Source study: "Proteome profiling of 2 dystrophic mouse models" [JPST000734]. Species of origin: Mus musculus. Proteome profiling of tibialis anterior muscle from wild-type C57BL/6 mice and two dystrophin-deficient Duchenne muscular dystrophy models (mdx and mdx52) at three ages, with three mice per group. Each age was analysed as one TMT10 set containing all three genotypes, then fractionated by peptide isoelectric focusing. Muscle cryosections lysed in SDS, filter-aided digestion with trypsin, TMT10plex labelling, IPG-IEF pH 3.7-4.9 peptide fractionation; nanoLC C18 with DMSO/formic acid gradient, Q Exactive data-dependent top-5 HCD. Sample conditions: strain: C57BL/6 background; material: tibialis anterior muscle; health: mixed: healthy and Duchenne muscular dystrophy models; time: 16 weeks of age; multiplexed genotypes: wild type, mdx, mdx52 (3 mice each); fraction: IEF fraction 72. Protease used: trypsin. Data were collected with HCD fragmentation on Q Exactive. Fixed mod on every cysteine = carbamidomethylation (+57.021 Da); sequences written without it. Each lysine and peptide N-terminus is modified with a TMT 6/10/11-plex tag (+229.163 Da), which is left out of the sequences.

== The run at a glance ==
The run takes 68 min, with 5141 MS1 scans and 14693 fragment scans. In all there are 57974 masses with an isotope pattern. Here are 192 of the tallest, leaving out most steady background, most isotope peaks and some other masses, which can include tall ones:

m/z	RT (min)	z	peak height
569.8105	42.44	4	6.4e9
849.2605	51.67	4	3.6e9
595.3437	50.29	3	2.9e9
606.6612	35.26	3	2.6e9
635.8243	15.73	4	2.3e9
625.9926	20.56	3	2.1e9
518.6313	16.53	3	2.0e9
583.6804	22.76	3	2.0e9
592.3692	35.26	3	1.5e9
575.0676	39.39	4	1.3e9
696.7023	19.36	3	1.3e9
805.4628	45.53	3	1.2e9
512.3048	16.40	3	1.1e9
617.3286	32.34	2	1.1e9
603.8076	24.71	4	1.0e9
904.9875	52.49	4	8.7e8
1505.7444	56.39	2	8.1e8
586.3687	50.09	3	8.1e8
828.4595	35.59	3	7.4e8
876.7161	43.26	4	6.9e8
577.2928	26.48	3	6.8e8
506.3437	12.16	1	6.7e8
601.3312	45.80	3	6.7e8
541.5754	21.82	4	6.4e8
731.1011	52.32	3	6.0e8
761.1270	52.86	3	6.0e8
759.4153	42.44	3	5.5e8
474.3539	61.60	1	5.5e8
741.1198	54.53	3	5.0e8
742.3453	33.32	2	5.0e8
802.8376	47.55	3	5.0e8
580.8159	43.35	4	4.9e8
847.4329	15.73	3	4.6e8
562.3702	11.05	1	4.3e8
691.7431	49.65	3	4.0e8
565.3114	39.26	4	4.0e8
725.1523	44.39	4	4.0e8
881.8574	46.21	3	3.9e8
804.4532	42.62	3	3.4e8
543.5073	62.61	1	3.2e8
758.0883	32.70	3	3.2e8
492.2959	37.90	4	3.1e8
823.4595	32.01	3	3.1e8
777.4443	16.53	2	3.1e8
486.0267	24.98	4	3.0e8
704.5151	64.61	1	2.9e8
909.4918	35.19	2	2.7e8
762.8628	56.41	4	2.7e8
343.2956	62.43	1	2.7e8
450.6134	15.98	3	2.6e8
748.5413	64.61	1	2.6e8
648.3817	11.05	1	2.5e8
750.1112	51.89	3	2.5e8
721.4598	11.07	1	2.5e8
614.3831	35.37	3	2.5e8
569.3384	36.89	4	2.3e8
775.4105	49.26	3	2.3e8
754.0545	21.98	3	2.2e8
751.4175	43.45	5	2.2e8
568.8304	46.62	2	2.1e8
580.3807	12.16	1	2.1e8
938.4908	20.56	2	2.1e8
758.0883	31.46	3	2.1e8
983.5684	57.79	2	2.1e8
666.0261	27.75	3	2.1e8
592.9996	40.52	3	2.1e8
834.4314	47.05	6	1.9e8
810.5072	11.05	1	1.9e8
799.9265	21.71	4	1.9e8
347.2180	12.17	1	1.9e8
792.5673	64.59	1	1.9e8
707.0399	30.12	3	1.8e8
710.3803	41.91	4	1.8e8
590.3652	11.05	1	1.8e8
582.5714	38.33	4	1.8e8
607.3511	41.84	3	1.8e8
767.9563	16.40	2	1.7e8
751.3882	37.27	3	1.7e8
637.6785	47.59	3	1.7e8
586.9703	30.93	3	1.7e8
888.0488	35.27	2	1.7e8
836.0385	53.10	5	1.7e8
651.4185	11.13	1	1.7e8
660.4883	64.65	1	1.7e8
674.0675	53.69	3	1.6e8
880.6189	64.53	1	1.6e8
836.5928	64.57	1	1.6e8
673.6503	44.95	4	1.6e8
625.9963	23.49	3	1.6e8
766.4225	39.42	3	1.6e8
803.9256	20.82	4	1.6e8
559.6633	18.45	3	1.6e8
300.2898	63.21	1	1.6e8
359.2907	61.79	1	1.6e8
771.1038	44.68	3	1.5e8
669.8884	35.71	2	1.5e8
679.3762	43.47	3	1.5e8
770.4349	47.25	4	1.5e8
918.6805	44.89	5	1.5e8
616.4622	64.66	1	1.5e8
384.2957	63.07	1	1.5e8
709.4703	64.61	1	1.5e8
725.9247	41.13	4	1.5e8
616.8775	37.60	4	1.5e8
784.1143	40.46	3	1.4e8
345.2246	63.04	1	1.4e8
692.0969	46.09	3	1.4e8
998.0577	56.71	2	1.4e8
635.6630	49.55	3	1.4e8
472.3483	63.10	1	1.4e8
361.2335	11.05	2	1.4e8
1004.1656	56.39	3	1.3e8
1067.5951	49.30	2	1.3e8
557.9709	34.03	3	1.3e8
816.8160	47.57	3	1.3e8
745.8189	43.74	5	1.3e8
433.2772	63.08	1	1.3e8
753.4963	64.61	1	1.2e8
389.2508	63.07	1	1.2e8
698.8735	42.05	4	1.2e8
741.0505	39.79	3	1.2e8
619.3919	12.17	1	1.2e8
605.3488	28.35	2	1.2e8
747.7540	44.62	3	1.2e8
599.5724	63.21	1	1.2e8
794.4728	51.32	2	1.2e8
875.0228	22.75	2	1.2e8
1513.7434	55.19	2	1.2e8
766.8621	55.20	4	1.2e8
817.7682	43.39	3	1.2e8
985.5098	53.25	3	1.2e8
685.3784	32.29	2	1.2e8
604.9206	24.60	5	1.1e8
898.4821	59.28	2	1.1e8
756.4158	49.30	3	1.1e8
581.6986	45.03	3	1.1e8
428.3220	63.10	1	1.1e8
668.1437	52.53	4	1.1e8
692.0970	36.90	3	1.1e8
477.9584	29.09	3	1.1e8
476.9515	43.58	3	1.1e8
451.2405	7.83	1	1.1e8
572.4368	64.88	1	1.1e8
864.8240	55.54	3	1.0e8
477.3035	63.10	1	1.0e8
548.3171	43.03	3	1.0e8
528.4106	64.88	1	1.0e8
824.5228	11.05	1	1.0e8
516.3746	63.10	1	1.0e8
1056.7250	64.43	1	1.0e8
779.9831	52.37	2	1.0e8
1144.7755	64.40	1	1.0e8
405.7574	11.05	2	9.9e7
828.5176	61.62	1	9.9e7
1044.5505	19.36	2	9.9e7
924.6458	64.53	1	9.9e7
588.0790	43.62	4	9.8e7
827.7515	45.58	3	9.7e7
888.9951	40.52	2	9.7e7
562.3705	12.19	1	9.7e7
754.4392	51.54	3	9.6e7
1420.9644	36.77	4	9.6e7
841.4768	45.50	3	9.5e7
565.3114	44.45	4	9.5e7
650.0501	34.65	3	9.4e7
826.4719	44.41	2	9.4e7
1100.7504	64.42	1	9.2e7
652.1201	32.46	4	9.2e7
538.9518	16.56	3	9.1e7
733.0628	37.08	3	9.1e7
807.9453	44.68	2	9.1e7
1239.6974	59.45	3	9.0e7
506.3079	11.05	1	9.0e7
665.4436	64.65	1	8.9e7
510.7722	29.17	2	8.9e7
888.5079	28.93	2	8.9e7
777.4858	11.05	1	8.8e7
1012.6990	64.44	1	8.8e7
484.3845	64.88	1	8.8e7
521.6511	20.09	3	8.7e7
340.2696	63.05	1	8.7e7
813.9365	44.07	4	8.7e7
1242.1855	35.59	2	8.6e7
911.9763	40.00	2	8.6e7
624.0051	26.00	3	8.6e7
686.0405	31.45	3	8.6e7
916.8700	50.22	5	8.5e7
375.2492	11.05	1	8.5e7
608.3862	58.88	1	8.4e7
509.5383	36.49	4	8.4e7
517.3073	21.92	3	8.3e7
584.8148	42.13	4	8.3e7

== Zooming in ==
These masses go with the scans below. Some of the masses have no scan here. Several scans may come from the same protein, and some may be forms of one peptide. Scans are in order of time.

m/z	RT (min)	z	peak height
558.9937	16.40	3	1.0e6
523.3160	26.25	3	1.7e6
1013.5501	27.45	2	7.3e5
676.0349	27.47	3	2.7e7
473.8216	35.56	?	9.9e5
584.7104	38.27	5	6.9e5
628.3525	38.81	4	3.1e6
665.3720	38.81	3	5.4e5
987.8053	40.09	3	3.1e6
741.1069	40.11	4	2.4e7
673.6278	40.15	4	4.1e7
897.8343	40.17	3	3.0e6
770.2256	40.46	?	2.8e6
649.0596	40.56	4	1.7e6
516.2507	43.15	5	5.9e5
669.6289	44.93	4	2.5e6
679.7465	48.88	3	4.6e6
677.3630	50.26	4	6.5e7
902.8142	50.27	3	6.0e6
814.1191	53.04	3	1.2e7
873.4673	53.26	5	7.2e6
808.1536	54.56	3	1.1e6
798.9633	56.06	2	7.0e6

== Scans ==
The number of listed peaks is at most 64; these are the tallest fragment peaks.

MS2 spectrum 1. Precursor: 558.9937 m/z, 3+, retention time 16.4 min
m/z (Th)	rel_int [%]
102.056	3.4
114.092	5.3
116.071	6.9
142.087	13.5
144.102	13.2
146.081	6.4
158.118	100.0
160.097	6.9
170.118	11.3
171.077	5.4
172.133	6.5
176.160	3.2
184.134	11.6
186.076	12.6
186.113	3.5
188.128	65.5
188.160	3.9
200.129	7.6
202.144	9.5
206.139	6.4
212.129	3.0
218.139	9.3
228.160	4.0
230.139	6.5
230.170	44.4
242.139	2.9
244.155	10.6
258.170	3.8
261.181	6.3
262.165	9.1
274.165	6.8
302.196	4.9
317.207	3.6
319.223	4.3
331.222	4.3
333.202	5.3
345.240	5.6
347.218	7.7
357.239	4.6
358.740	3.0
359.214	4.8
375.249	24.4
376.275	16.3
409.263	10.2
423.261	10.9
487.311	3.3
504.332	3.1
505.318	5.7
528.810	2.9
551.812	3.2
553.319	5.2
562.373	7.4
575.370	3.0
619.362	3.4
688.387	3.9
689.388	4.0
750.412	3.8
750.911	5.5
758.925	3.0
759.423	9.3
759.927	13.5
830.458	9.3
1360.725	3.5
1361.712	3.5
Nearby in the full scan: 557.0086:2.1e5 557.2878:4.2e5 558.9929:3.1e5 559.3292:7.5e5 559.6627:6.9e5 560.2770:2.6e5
Identified fragments:
376.28	y1+
505.32	y2+
619.36	y3+
830.46	y5+
359.21	b1+
358.74	b2++
423.26	b3++
528.81	b5++
487.31	y2-H2O+
244.16	y2-H2O++
331.22	a1+
553.32	precursor-NH3+++
102.06	imm(E)
230.17	tag ion
Candidates, best first:
1) EKEPNNEK - 90%

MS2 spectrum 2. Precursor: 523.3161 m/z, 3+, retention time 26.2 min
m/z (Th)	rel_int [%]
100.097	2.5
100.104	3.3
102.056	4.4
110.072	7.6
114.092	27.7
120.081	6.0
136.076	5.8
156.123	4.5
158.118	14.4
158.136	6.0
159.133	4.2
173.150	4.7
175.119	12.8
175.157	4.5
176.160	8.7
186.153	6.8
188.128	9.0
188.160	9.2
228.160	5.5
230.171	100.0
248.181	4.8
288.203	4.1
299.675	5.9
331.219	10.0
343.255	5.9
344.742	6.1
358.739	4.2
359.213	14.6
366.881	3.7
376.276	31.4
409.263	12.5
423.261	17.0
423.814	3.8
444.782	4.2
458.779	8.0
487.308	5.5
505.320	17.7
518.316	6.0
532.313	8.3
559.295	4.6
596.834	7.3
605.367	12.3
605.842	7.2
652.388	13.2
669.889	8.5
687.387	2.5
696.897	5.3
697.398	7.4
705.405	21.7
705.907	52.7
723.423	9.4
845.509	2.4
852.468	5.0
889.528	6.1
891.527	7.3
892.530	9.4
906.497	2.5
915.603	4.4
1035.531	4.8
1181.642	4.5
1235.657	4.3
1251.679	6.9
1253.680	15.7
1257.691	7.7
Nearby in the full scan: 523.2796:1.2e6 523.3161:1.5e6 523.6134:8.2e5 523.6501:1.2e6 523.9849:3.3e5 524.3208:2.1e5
Identified fragments:
376.28	y1+
505.32	y2+
652.39	y3+
723.42	y4+
852.47	y5+
605.37	y6++
359.21	b1+
358.74	b2++
845.51	b3+
423.26	b3++
458.78	b4++
532.31	b5++
596.83	b6++
487.31	y2-H2O+
331.22	a1+
102.06	imm(E)
120.08	imm(F)
230.17	tag ion
Candidates, best first:
1) EKEAFEK - 99%

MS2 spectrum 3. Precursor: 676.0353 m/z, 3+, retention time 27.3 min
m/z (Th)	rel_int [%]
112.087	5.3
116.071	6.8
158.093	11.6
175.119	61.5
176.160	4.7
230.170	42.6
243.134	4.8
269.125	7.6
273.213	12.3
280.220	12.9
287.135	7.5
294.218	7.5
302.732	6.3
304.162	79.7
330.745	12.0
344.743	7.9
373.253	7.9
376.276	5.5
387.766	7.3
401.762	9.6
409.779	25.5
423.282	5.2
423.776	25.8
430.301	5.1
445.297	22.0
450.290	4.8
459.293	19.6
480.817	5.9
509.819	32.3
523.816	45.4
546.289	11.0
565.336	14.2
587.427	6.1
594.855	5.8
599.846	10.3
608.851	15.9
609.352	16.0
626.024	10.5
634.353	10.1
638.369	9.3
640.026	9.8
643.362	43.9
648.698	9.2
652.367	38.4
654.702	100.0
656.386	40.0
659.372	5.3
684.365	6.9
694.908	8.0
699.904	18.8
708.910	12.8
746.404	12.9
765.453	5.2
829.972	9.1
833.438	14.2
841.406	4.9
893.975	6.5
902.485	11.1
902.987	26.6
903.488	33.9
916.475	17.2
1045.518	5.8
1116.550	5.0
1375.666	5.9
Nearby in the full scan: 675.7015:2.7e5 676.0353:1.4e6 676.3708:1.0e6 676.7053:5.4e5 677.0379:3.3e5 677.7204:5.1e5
Identified fragments:
175.12	y1+
304.16	y2+
546.29	y4+
659.37	y5+
746.40	y6+
833.44	y7+
587.43	b1+
294.22	b1++
344.74	b2++
373.25	b3++
423.78	b4++
459.29	b5++
523.82	b6++
684.37	b9++
158.09	y1-NH3+
287.14	y2-NH3+
916.48	y8-CH4SO+
1045.52	y9-CH4SO+
1116.55	y10-CH4SO+
1375.67	y13-CH4SO+
450.29	b5-H2O++
654.70	precursor-CH4SO+++
112.09	imm(R-NH3)
230.17	tag ion
Candidates, best first:
1) KTGTAEM(ox)SSILEER - 99%

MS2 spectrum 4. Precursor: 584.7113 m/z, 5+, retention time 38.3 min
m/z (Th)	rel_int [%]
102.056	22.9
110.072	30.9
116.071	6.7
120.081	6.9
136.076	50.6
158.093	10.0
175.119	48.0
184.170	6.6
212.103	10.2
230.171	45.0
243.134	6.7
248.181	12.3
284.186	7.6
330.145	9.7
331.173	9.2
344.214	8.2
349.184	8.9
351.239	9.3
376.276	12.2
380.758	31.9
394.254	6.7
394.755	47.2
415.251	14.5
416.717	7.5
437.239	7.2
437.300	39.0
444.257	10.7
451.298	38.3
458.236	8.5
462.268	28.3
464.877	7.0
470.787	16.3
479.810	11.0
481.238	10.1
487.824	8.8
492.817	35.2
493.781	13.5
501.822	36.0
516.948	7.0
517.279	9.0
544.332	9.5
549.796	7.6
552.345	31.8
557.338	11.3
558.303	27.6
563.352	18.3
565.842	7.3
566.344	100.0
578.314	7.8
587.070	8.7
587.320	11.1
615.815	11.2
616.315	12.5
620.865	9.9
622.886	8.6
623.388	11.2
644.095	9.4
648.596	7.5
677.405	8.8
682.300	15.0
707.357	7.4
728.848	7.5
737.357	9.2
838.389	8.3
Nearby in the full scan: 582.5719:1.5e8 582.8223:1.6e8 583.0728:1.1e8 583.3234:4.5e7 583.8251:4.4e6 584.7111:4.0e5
Identified fragments:
175.12	y1+
437.24	y6++
493.78	y7++
558.30	y8++
615.82	y9++
737.36	y11++
838.39	y13++
351.24	b2++
394.76	b3++
451.30	b4++
501.82	b5++
566.34	b6++
622.89	b7++
158.09	y1-NH3+
728.85	y11-NH3++
492.82	b5-H2O++
557.34	b6-H2O++
243.13	internal-EI
102.06	imm(E)
110.07	imm(H)
136.08	imm(Y)
230.17	tag ion
616.32	y9++ 13C
623.39	b7++ 13C
Candidates, best first:
1) KNSITEISDNEDELLEYHRR - 99%

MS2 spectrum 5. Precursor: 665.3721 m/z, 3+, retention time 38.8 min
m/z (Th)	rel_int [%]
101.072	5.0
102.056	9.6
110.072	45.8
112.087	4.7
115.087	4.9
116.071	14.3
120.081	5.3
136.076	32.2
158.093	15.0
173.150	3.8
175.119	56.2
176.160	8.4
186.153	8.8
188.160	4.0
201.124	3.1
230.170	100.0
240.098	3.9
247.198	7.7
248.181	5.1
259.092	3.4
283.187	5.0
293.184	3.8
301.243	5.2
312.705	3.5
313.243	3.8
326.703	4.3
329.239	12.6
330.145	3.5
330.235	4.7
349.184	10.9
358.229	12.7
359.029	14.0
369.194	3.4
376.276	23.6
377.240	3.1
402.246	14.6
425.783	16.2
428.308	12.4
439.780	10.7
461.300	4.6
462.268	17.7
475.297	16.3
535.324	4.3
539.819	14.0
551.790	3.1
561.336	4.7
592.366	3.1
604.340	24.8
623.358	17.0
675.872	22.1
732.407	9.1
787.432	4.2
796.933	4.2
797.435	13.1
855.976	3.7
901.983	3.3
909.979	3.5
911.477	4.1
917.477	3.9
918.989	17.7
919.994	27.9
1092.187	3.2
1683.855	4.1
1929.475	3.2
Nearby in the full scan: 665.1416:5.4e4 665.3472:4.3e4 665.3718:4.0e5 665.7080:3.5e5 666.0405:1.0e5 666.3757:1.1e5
Identified fragments:
175.12	y1+
402.25	y3+
787.43	y6+
358.23	b1+
439.78	b3++
475.30	b4++
539.82	b5++
604.34	b6++
675.87	b7++
732.41	b8++
796.93	b9++
158.09	y1-NH3+
901.98	b11-NH3++
330.24	a1+
592.37	internal-KYA
101.07	imm(Q)
102.06	imm(E)
112.09	imm(R-NH3)
136.08	imm(Y)
230.17	tag ion
Candidates, best first:
1) QKYAEEE(me)LEQVR - 85%

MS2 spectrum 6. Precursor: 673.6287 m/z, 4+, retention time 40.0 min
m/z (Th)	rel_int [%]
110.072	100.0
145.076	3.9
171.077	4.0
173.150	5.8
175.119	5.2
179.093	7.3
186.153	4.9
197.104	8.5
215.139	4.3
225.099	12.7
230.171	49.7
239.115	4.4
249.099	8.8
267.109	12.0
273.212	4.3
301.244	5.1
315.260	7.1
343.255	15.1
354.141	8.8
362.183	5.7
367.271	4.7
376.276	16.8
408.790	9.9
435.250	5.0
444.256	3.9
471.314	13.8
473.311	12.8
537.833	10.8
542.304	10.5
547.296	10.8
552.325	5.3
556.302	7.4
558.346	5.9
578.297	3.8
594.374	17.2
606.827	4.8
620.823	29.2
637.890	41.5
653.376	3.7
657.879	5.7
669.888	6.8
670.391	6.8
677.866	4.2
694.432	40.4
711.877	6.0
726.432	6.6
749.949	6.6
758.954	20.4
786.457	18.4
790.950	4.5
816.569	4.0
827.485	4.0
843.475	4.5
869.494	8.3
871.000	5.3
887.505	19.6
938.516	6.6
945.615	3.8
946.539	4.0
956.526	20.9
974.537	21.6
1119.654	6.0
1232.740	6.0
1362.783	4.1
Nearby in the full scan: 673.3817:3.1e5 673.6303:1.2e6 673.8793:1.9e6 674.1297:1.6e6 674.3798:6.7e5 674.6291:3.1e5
Identified fragments:
376.28	y1+
367.27	y2++
669.89	y7++
726.43	y8++
790.95	y9++
343.26	b1+
471.31	b2+
558.35	b3+
786.46	b5+
887.51	b6+
974.54	b7+
556.30	b8++
620.82	b9++
816.57	y3-CH4SO+
945.62	y4-CH4SO+
637.89	y7-CH4SO++
694.43	y8-CH4SO++
758.95	y9-CH4SO++
869.49	b6-H2O+
956.53	b7-H2O+
547.30	b8-H2O++
711.88	b11-H2O++
315.26	a1+
946.54	a7+
197.10	internal-SH-CO
215.14	internal-LT
225.10	internal-SH
239.12	internal-HE-CO
249.10	internal-HE-H2O
267.11	internal-HE
354.14	internal-SHE
110.07	imm(H)
230.17	tag ion
670.39	y7++ 13C
Candidates, best first:
1) IQSDLTSHEISLEEM(ox)KK - 99%

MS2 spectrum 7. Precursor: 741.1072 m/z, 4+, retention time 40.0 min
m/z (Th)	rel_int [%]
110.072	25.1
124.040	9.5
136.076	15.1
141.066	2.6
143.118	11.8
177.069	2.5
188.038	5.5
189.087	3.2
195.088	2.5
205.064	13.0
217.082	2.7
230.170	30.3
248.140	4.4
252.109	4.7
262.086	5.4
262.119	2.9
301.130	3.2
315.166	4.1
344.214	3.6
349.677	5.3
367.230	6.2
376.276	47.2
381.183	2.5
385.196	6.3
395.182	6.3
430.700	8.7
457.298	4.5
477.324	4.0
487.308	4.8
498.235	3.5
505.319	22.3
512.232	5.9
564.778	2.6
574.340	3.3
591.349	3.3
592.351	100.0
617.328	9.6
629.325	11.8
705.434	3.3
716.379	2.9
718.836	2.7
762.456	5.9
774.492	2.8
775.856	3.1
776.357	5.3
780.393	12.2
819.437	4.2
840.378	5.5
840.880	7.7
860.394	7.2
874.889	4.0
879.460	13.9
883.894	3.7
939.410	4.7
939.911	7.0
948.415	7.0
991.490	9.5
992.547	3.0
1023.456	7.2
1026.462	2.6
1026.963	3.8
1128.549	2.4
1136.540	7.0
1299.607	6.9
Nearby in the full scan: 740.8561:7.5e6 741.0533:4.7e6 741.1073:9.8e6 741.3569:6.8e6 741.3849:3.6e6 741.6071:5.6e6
Identified fragments:
376.28	y1+
505.32	y2+
592.35	y3+
705.43	y4+
762.46	y5+
367.23	b1+
629.33	b3+
315.17	b3++
395.18	b4++
860.39	b5+
430.70	b5++
1023.46	b6+
512.23	b6++
1136.54	b7+
1299.61	b8+
718.84	b9++
775.86	b10++
840.38	b11++
883.89	b12++
948.42	b13++
1026.46	b15++
487.31	y2-H2O+
574.34	y3-H2O+
344.21	y4-H2O++
874.89	b12-H2O++
939.41	b13-H2O++
939.91	b13-NH3++
177.07	internal-GM(ox)-CO
189.09	internal-ES-CO
205.06	internal-GM(ox)
217.08	internal-ES
252.11	internal-HN
262.09	internal-GM(ox)G
301.13	internal-YH
110.07	imm(H)
136.08	imm(Y)
230.17	tag ion
776.36	b10++ 13C
840.88	b11++ 13C
1026.96	b15++ 13C
Candidates, best first:
1) HFDCAYLYHNESEVGM(ox)GISEK at M+1 - 99%

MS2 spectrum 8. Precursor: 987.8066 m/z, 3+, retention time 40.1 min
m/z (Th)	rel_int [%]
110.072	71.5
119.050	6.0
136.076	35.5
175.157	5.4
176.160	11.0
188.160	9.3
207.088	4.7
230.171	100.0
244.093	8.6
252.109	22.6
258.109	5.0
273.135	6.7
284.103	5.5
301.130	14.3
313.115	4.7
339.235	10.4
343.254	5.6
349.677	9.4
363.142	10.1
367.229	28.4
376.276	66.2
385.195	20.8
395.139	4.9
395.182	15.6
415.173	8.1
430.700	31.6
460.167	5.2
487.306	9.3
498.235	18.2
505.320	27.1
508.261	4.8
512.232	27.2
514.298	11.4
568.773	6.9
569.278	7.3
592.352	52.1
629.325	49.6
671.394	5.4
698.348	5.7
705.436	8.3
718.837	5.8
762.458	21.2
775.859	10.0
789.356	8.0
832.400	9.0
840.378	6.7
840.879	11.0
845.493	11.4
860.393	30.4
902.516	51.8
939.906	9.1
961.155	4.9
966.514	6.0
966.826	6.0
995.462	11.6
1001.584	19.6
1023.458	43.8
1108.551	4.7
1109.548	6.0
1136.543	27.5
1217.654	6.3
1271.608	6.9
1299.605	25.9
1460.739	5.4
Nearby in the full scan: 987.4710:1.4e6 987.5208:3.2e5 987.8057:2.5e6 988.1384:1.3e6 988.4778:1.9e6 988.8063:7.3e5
Identified fragments:
376.28	y1+
505.32	y2+
592.35	y3+
705.44	y4+
762.46	y5+
966.51	y7+
367.23	b1+
514.30	b2+
629.33	b3+
789.36	b4+
395.18	b4++
860.39	b5+
430.70	b5++
1023.46	b6+
512.23	b6++
1136.54	b7+
568.77	b7++
1299.61	b8+
718.84	b9++
775.86	b10++
840.38	b11++
487.31	y2-H2O+
845.49	y6-CH4SO+
902.52	y7-CH4SO+
1001.58	y8-CH4SO+
1217.65	y10-CH4SO+
1460.74	y12-CH4SO+
939.91	b13-NH3++
339.24	a1+
832.40	a5+
995.46	a6+
1108.55	a7+
1271.61	a8+
244.09	internal-NE
252.11	internal-HN
273.14	internal-YH-CO
301.13	internal-YH
395.14	internal-CAY
415.17	internal-YHN
460.17	internal-NESE
110.07	imm(H)
136.08	imm(Y)
230.17	tag ion
569.28	b7++ 13C
840.88	b11++ 13C
1109.55	a7+ 13C
Candidates, best first:
1) HFDCAYLYHNESEVGM(ox)GISEK at M+1 - 99%

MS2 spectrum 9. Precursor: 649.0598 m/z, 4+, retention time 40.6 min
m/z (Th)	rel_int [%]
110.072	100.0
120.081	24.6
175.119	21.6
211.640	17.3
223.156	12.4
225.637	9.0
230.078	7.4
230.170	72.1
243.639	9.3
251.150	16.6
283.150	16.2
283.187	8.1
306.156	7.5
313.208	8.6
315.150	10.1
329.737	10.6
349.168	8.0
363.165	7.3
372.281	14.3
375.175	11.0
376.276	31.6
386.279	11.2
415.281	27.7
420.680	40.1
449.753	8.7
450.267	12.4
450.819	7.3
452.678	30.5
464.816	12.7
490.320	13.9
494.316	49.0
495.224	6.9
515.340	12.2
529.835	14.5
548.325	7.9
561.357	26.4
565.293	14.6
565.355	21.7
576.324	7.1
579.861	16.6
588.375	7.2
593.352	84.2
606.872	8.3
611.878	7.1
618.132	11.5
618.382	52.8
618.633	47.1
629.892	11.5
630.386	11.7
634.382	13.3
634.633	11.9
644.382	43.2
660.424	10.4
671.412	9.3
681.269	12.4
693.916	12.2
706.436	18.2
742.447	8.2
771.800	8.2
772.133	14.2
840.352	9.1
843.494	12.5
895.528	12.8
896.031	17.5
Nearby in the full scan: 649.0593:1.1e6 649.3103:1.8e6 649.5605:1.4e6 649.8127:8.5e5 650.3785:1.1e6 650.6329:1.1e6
Identified fragments:
175.12	y1+
593.35	y5+
706.44	y6+
843.49	y7+
315.15	b3++
452.68	b5++
681.27	b9++
576.32	y5-NH3+
450.27	b2-CH4SO+
565.29	b3-CH4SO+
840.35	b5-CH4SO+
306.16	internal-PAH
110.07	imm(H)
120.08	imm(F)
230.17	tag ion
Candidates, best first:
1) M(ox)HDCDINDDEFLHLPAHLR - 90%

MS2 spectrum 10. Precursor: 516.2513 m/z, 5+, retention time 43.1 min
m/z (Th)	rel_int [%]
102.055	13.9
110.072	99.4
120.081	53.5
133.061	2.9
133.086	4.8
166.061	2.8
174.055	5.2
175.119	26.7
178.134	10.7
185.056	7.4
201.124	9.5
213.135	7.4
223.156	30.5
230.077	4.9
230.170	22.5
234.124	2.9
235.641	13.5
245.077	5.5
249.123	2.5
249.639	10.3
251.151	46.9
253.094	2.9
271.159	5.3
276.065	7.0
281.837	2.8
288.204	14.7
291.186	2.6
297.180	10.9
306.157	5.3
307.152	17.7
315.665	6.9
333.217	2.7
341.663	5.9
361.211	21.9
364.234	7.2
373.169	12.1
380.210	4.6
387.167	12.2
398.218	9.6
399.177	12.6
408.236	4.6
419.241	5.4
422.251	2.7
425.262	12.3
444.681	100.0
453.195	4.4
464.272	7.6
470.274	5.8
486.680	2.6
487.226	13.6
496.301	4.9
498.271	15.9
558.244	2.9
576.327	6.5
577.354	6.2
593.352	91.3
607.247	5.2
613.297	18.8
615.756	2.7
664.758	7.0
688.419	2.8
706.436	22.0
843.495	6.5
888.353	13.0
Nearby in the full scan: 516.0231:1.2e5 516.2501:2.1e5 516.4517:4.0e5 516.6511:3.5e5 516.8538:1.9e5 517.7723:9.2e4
Compared with scan 9, this peptide measures about 15.99 Da lighter. Shared peaks include scan 9's y1+, y5+, y6+ and y7+. Moved by the same mass, divided by the ion's charge: scan 9's b3++ to 307.15, b5++ to 444.68.
Identified fragments:
175.12	y1+
288.20	y2+
425.26	y3+
213.14	y3++
496.30	y4+
593.35	y5+
297.18	y5++
706.44	y6+
843.50	y7+
422.25	y7++
281.84	y7+++
361.21	b1+
498.27	b2+
249.64	b2++
613.30	b3+
307.15	b3++
387.17	b4++
888.35	b5+
444.68	b5++
558.24	b7++
615.76	b8++
408.24	y3-NH3+
576.33	y5-NH3+
607.25	b8-NH3++
664.76	b9-NH3++
333.22	a1+
470.27	a2+
223.16	internal-LH-CO
230.08	internal-ND
245.08	internal-DE
251.15	internal-LH
253.09	internal-HD
276.07	internal-DC
306.16	internal-PAH
364.23	internal-LHL
398.22	internal-FLH
419.24	internal-HLPA
102.06	imm(E)
110.07	imm(H)
120.08	imm(F)
230.17	tag ion
Candidates, best first:
1) MHDCDINDDEFLHLPAHLR - 99%

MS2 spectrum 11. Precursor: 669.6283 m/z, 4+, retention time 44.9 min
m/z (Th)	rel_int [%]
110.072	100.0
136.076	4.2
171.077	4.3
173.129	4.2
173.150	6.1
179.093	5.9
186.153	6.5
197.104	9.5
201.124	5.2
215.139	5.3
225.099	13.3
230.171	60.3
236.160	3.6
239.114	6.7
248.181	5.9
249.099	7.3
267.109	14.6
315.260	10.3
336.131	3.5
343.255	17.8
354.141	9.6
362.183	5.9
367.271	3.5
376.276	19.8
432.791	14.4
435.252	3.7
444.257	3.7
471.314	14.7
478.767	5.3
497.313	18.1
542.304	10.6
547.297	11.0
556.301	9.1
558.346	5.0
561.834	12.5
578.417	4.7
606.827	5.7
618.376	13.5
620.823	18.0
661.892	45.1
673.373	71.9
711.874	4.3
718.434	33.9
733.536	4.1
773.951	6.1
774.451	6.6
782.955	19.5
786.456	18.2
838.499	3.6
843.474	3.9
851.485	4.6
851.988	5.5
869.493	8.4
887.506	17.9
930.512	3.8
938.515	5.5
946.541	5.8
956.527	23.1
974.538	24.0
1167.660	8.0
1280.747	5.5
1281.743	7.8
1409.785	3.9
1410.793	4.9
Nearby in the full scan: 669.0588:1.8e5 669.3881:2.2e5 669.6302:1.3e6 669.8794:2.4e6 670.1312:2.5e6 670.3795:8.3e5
Compared with scan 6, the neutral mass is about 16.00 Da lighter. Recurring here: that scan's b3+, b5+, b6+, b7+, b8++, b9++, y1+ and y2++. Moved by the same mass, divided by the ion's charge: that scan's y7++ to 661.89, y8++ to 718.43, y9++ to 782.96.
Identified fragments:
376.28	y1+
733.54	y2+
367.27	y2++
432.79	y3++
497.31	y4++
561.83	y5++
618.38	y6++
661.89	y7++
718.43	y8++
782.96	y9++
851.49	y10++
343.26	b1+
471.31	b2+
558.35	b3+
673.37	b4+
786.46	b5+
887.51	b6+
974.54	b7+
556.30	b8++
620.82	b9++
773.95	y9-H2O++
869.49	b6-H2O+
956.53	b7-H2O+
547.30	b8-H2O++
711.87	b11-H2O++
315.26	a1+
946.54	a7+
173.13	internal-IS-CO
197.10	internal-SH-CO
201.12	internal-IS
215.14	internal-LT
225.10	internal-SH
239.11	internal-HE-CO
249.10	internal-HE-H2O
267.11	internal-HE
336.13	internal-SHE-H2O
354.14	internal-SHE
110.07	imm(H)
230.17	tag ion
774.45	y9-H2O++ 13C
851.99	y10++ 13C
Candidates, best first:
1) IQSDLTSHEISLEEMKK - 99%

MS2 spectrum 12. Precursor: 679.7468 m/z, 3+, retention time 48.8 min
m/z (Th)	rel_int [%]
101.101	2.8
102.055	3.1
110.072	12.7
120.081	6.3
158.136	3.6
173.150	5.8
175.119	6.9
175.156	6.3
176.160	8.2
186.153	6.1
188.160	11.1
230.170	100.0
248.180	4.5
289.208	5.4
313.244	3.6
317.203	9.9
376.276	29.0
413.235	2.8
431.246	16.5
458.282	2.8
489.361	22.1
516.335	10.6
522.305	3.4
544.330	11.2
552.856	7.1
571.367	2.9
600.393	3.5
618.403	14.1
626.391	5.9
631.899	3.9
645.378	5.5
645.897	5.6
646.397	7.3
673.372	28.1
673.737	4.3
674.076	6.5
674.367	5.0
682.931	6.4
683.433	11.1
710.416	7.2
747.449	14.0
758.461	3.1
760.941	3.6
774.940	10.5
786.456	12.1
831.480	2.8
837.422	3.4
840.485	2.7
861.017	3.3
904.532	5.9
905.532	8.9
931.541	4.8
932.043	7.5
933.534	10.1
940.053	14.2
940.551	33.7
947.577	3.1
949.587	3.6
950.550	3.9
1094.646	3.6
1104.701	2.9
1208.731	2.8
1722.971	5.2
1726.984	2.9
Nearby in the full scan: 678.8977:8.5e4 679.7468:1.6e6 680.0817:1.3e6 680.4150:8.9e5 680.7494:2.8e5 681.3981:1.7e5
Identified fragments:
376.28	y1+
489.36	y2+
618.40	y3+
747.45	y4+
1104.70	y5+
552.86	y5++
626.39	y6++
682.93	y7++
861.02	y10++
317.20	b1+
431.25	b2+
544.33	b3+
673.37	b4+
786.46	b5+
645.90	b7++
710.42	b8++
774.94	b9++
831.48	b10++
600.39	y3-H2O+
413.24	b2-H2O+
289.21	a1+
516.34	a3+
645.38	a4+
758.46	a5+
673.74	precursor-H2O+++
674.08	precursor-NH3+++
102.06	imm(E)
120.08	imm(F)
230.17	tag ion
646.40	b7++ 13C
Candidates, best first:
1) SNLELFKEELK - 99%

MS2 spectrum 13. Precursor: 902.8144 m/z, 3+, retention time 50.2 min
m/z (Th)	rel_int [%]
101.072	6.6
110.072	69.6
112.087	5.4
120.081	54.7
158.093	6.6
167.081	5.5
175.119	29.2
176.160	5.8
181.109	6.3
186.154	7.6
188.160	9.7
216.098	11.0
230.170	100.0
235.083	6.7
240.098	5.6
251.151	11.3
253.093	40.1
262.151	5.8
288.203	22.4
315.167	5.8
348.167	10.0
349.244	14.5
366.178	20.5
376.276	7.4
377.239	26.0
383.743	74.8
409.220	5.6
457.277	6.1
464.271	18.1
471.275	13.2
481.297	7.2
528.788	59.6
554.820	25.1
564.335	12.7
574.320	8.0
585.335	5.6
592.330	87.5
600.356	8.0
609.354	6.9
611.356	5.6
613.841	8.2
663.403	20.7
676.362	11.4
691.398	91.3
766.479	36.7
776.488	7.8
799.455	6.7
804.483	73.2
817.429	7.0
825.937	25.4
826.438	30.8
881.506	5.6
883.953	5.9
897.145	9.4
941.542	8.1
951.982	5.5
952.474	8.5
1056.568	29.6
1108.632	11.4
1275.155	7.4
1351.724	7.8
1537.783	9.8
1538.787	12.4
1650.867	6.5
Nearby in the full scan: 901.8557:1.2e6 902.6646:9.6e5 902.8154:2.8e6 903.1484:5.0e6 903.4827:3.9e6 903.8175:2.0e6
Identified fragments:
175.12	y1+
262.15	y2+
409.22	y3+
766.48	y4+
383.74	y4++
881.51	y5+
1108.63	y8+
554.82	y8++
1351.72	y10+
676.36	y10++
1537.78	y12+
1650.87	y13+
825.94	y13++
951.98	y15++
377.24	b1+
464.27	b2+
592.33	b3+
691.40	b4+
804.48	b5+
941.54	b6+
471.28	b6++
1056.57	b7+
528.79	b7++
585.34	b8++
613.84	b9++
158.09	y1-NH3+
817.43	y13-NH3++
574.32	b3-H2O+
349.24	a1+
564.34	a3+
663.40	a4+
776.49	a5+
897.15	precursor-NH3+++
216.10	internal-SQ
251.15	internal-LH
253.09	internal-HD
315.17	internal-SQV
366.18	internal-LHD
101.07	imm(Q)
110.07	imm(H)
112.09	imm(R-NH3)
120.08	imm(F)
230.17	tag ion
826.44	y13++ 13C
1538.79	y12+ 13C
Candidates, best first:
1) FSQVLHDIGENEGGIDKFSR - 99%

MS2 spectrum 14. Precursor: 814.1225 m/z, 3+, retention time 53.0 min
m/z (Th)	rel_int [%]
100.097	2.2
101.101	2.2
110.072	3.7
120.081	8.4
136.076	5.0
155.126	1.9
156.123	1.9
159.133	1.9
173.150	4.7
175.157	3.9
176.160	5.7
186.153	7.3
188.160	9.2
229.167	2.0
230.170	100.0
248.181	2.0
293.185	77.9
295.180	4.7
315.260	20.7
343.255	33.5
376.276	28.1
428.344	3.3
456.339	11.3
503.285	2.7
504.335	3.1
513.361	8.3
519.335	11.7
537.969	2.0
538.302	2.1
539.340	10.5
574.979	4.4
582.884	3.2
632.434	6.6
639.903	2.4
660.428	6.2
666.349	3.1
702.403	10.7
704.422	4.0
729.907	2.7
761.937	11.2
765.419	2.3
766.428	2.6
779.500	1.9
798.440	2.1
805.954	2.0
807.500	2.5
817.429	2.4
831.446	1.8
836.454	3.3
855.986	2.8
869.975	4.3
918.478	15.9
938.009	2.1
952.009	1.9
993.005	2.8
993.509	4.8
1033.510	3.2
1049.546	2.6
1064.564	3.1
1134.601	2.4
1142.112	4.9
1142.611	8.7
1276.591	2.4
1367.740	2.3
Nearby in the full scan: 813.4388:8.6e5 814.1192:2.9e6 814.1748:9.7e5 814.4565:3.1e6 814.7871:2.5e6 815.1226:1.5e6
Identified fragments:
376.28	y1+
539.34	y2+
702.40	y3+
831.45	y4+
918.48	y5+
1033.51	y6+
1276.59	y8+
817.43	y9++
993.01	y12++
1049.55	y13++
343.26	b1+
456.34	b2+
513.36	b3+
660.43	b4+
807.50	b5+
582.88	b6++
639.90	b7++
704.42	b8++
761.94	b9++
869.98	b11++
315.26	a1+
428.34	a2+
632.43	a4+
779.50	a5+
120.08	imm(F)
136.08	imm(Y)
230.17	tag ion
993.51	y12++ 13C
Candidates, best first:
1) LLGFFKNEDSEYYK - 99%

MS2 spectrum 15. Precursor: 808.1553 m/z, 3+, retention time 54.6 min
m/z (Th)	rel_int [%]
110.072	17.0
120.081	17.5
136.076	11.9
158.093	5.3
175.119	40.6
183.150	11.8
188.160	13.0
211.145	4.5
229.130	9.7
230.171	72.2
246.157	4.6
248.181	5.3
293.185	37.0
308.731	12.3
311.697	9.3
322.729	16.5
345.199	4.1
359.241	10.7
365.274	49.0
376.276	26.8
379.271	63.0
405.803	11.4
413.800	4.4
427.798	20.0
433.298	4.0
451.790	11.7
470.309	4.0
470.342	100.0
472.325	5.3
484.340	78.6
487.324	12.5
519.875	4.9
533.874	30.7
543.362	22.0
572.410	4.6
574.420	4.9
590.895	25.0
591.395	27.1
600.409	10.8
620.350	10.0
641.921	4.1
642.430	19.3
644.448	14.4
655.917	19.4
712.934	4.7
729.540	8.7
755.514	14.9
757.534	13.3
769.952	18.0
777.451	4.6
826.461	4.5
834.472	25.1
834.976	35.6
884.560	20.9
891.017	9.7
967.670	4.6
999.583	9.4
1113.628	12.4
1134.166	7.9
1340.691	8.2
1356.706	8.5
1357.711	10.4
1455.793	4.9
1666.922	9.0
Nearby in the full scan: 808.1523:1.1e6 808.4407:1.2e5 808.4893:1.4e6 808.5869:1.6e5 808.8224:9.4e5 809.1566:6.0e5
Identified fragments:
175.12	y1+
246.16	y2+
359.24	y3+
472.33	y4+
543.36	y5+
642.43	y6+
755.51	y7+
884.56	y8+
999.58	y9+
1113.63	y10+
1356.71	y12+
1455.79	y13+
644.45	b2+
322.73	b2++
757.53	b3+
379.27	b3++
427.80	b4++
967.67	b5+
484.34	b5++
533.87	b6++
590.90	b7++
769.95	b10++
834.47	b11++
891.02	b12++
158.09	y1-NH3+
229.13	y2-NH3+
729.54	a3+
183.15	internal-LP-CO
211.15	internal-LP
230.17	tag ion
591.40	b7++ 13C
834.98	b11++ 13C
1357.71	y12+ 13C
Candidates, best first:
1) GKLPIVNENDELVAIIAR - 99%

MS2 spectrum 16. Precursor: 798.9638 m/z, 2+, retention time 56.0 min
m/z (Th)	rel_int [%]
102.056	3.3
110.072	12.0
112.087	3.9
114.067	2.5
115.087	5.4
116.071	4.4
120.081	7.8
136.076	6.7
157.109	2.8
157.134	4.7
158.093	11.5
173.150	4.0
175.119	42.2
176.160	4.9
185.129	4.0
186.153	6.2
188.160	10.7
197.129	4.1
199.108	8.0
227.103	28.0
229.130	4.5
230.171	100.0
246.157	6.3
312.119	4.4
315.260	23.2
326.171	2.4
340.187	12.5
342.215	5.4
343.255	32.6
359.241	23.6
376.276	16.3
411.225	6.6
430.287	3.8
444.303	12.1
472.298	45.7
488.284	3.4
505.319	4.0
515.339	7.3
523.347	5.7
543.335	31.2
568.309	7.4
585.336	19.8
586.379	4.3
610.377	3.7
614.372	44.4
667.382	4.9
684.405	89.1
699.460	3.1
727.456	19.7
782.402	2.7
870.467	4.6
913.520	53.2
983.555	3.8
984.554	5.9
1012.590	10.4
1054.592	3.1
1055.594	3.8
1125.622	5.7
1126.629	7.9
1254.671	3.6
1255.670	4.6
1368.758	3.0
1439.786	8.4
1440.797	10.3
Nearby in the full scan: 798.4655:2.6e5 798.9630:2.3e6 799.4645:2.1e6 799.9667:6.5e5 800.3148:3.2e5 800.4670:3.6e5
Identified fragments:
175.12	y1+
246.16	y2+
359.24	y3+
488.28	y4+
585.34	y5+
684.41	y6+
870.47	y8+
983.56	y9+
1054.59	y10+
1125.62	y11+
1254.67	y12+
343.26	b1+
472.30	b2+
543.34	b3+
614.37	b4+
727.46	b5+
913.52	b7+
1012.59	b8+
157.11	y1-H2O+
158.09	y1-NH3+
229.13	y2-NH3+
342.22	y3-NH3+
568.31	y5-NH3+
667.38	y6-NH3+
782.40	y7-NH3+
315.26	a1+
444.30	a2+
515.34	a3+
586.38	a4+
699.46	a5+
157.13	internal-AL-CO
185.13	internal-AL
197.13	internal-VP
199.11	internal-PE-CO
227.10	internal-PE
326.17	internal-VPE
340.19	internal-PEL
411.23	internal-PELA
102.06	imm(E)
112.09	imm(R-NH3)
230.17	tag ion
1055.59	y10+ 13C
1126.63	y11+ 13C
1255.67	y12+ 13C
Candidates, best first:
1) LEAALADVPELAR - 99%

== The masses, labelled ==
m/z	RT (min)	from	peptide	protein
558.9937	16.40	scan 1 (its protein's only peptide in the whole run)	EKEPNNEK	Ebf3 (rests on one peptide)
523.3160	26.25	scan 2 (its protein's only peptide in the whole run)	EKEAFEK	Scgb2b2 (or a close relative) (rests on one peptide)
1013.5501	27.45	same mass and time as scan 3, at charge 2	KTGTAEM(ox)SSILEER	Atp5f1a
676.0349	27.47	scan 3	KTGTAEM(ox)SSILEER	Atp5f1a
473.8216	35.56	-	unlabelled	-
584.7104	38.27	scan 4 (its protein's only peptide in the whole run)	KNSITEISDNEDELLEYHRR	Phldb1 (rests on one peptide)
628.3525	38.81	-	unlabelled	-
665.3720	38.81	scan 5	QKYAEEE(me)LEQVR	Stim1
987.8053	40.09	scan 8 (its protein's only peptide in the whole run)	HFDCAYLYHNESEVGM(ox)GISEK at M+1	Akr1e2 (rests on one peptide)
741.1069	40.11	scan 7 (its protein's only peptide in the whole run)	HFDCAYLYHNESEVGM(ox)GISEK at M+1	Akr1e2 (rests on one peptide)
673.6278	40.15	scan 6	IQSDLTSHEISLEEM(ox)KK	Dmd
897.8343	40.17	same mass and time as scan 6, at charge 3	IQSDLTSHEISLEEM(ox)KK	Dmd
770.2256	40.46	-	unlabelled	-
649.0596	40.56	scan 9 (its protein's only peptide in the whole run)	M(ox)HDCDINDDEFLHLPAHLR	Timm29 (rests on one peptide)
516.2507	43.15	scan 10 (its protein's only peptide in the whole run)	MHDCDINDDEFLHLPAHLR	Timm29 (rests on one peptide)
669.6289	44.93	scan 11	IQSDLTSHEISLEEMKK	Dmd
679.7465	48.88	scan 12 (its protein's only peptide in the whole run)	SNLELFKEELK	U2surp (rests on one peptide)
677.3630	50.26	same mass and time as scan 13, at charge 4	FSQVLHDIGENEGGIDKFSR	Gbe1
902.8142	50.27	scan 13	FSQVLHDIGENEGGIDKFSR	Gbe1
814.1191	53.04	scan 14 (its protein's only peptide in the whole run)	LLGFFKNEDSEYYK	Casq2 (rests on one peptide)
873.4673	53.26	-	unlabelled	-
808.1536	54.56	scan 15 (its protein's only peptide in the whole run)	GKLPIVNENDELVAIIAR	Impdh2 (rests on one peptide)
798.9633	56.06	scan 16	LEAALADVPELAR	Gbe1

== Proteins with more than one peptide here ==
- Scans 13 and 16: 2 peptides of 1,4-alpha-glucan-branching enzyme (Gbe1, Q9D6Y9). These scans cover residues 18-30 and 52-71 of its 702 residues.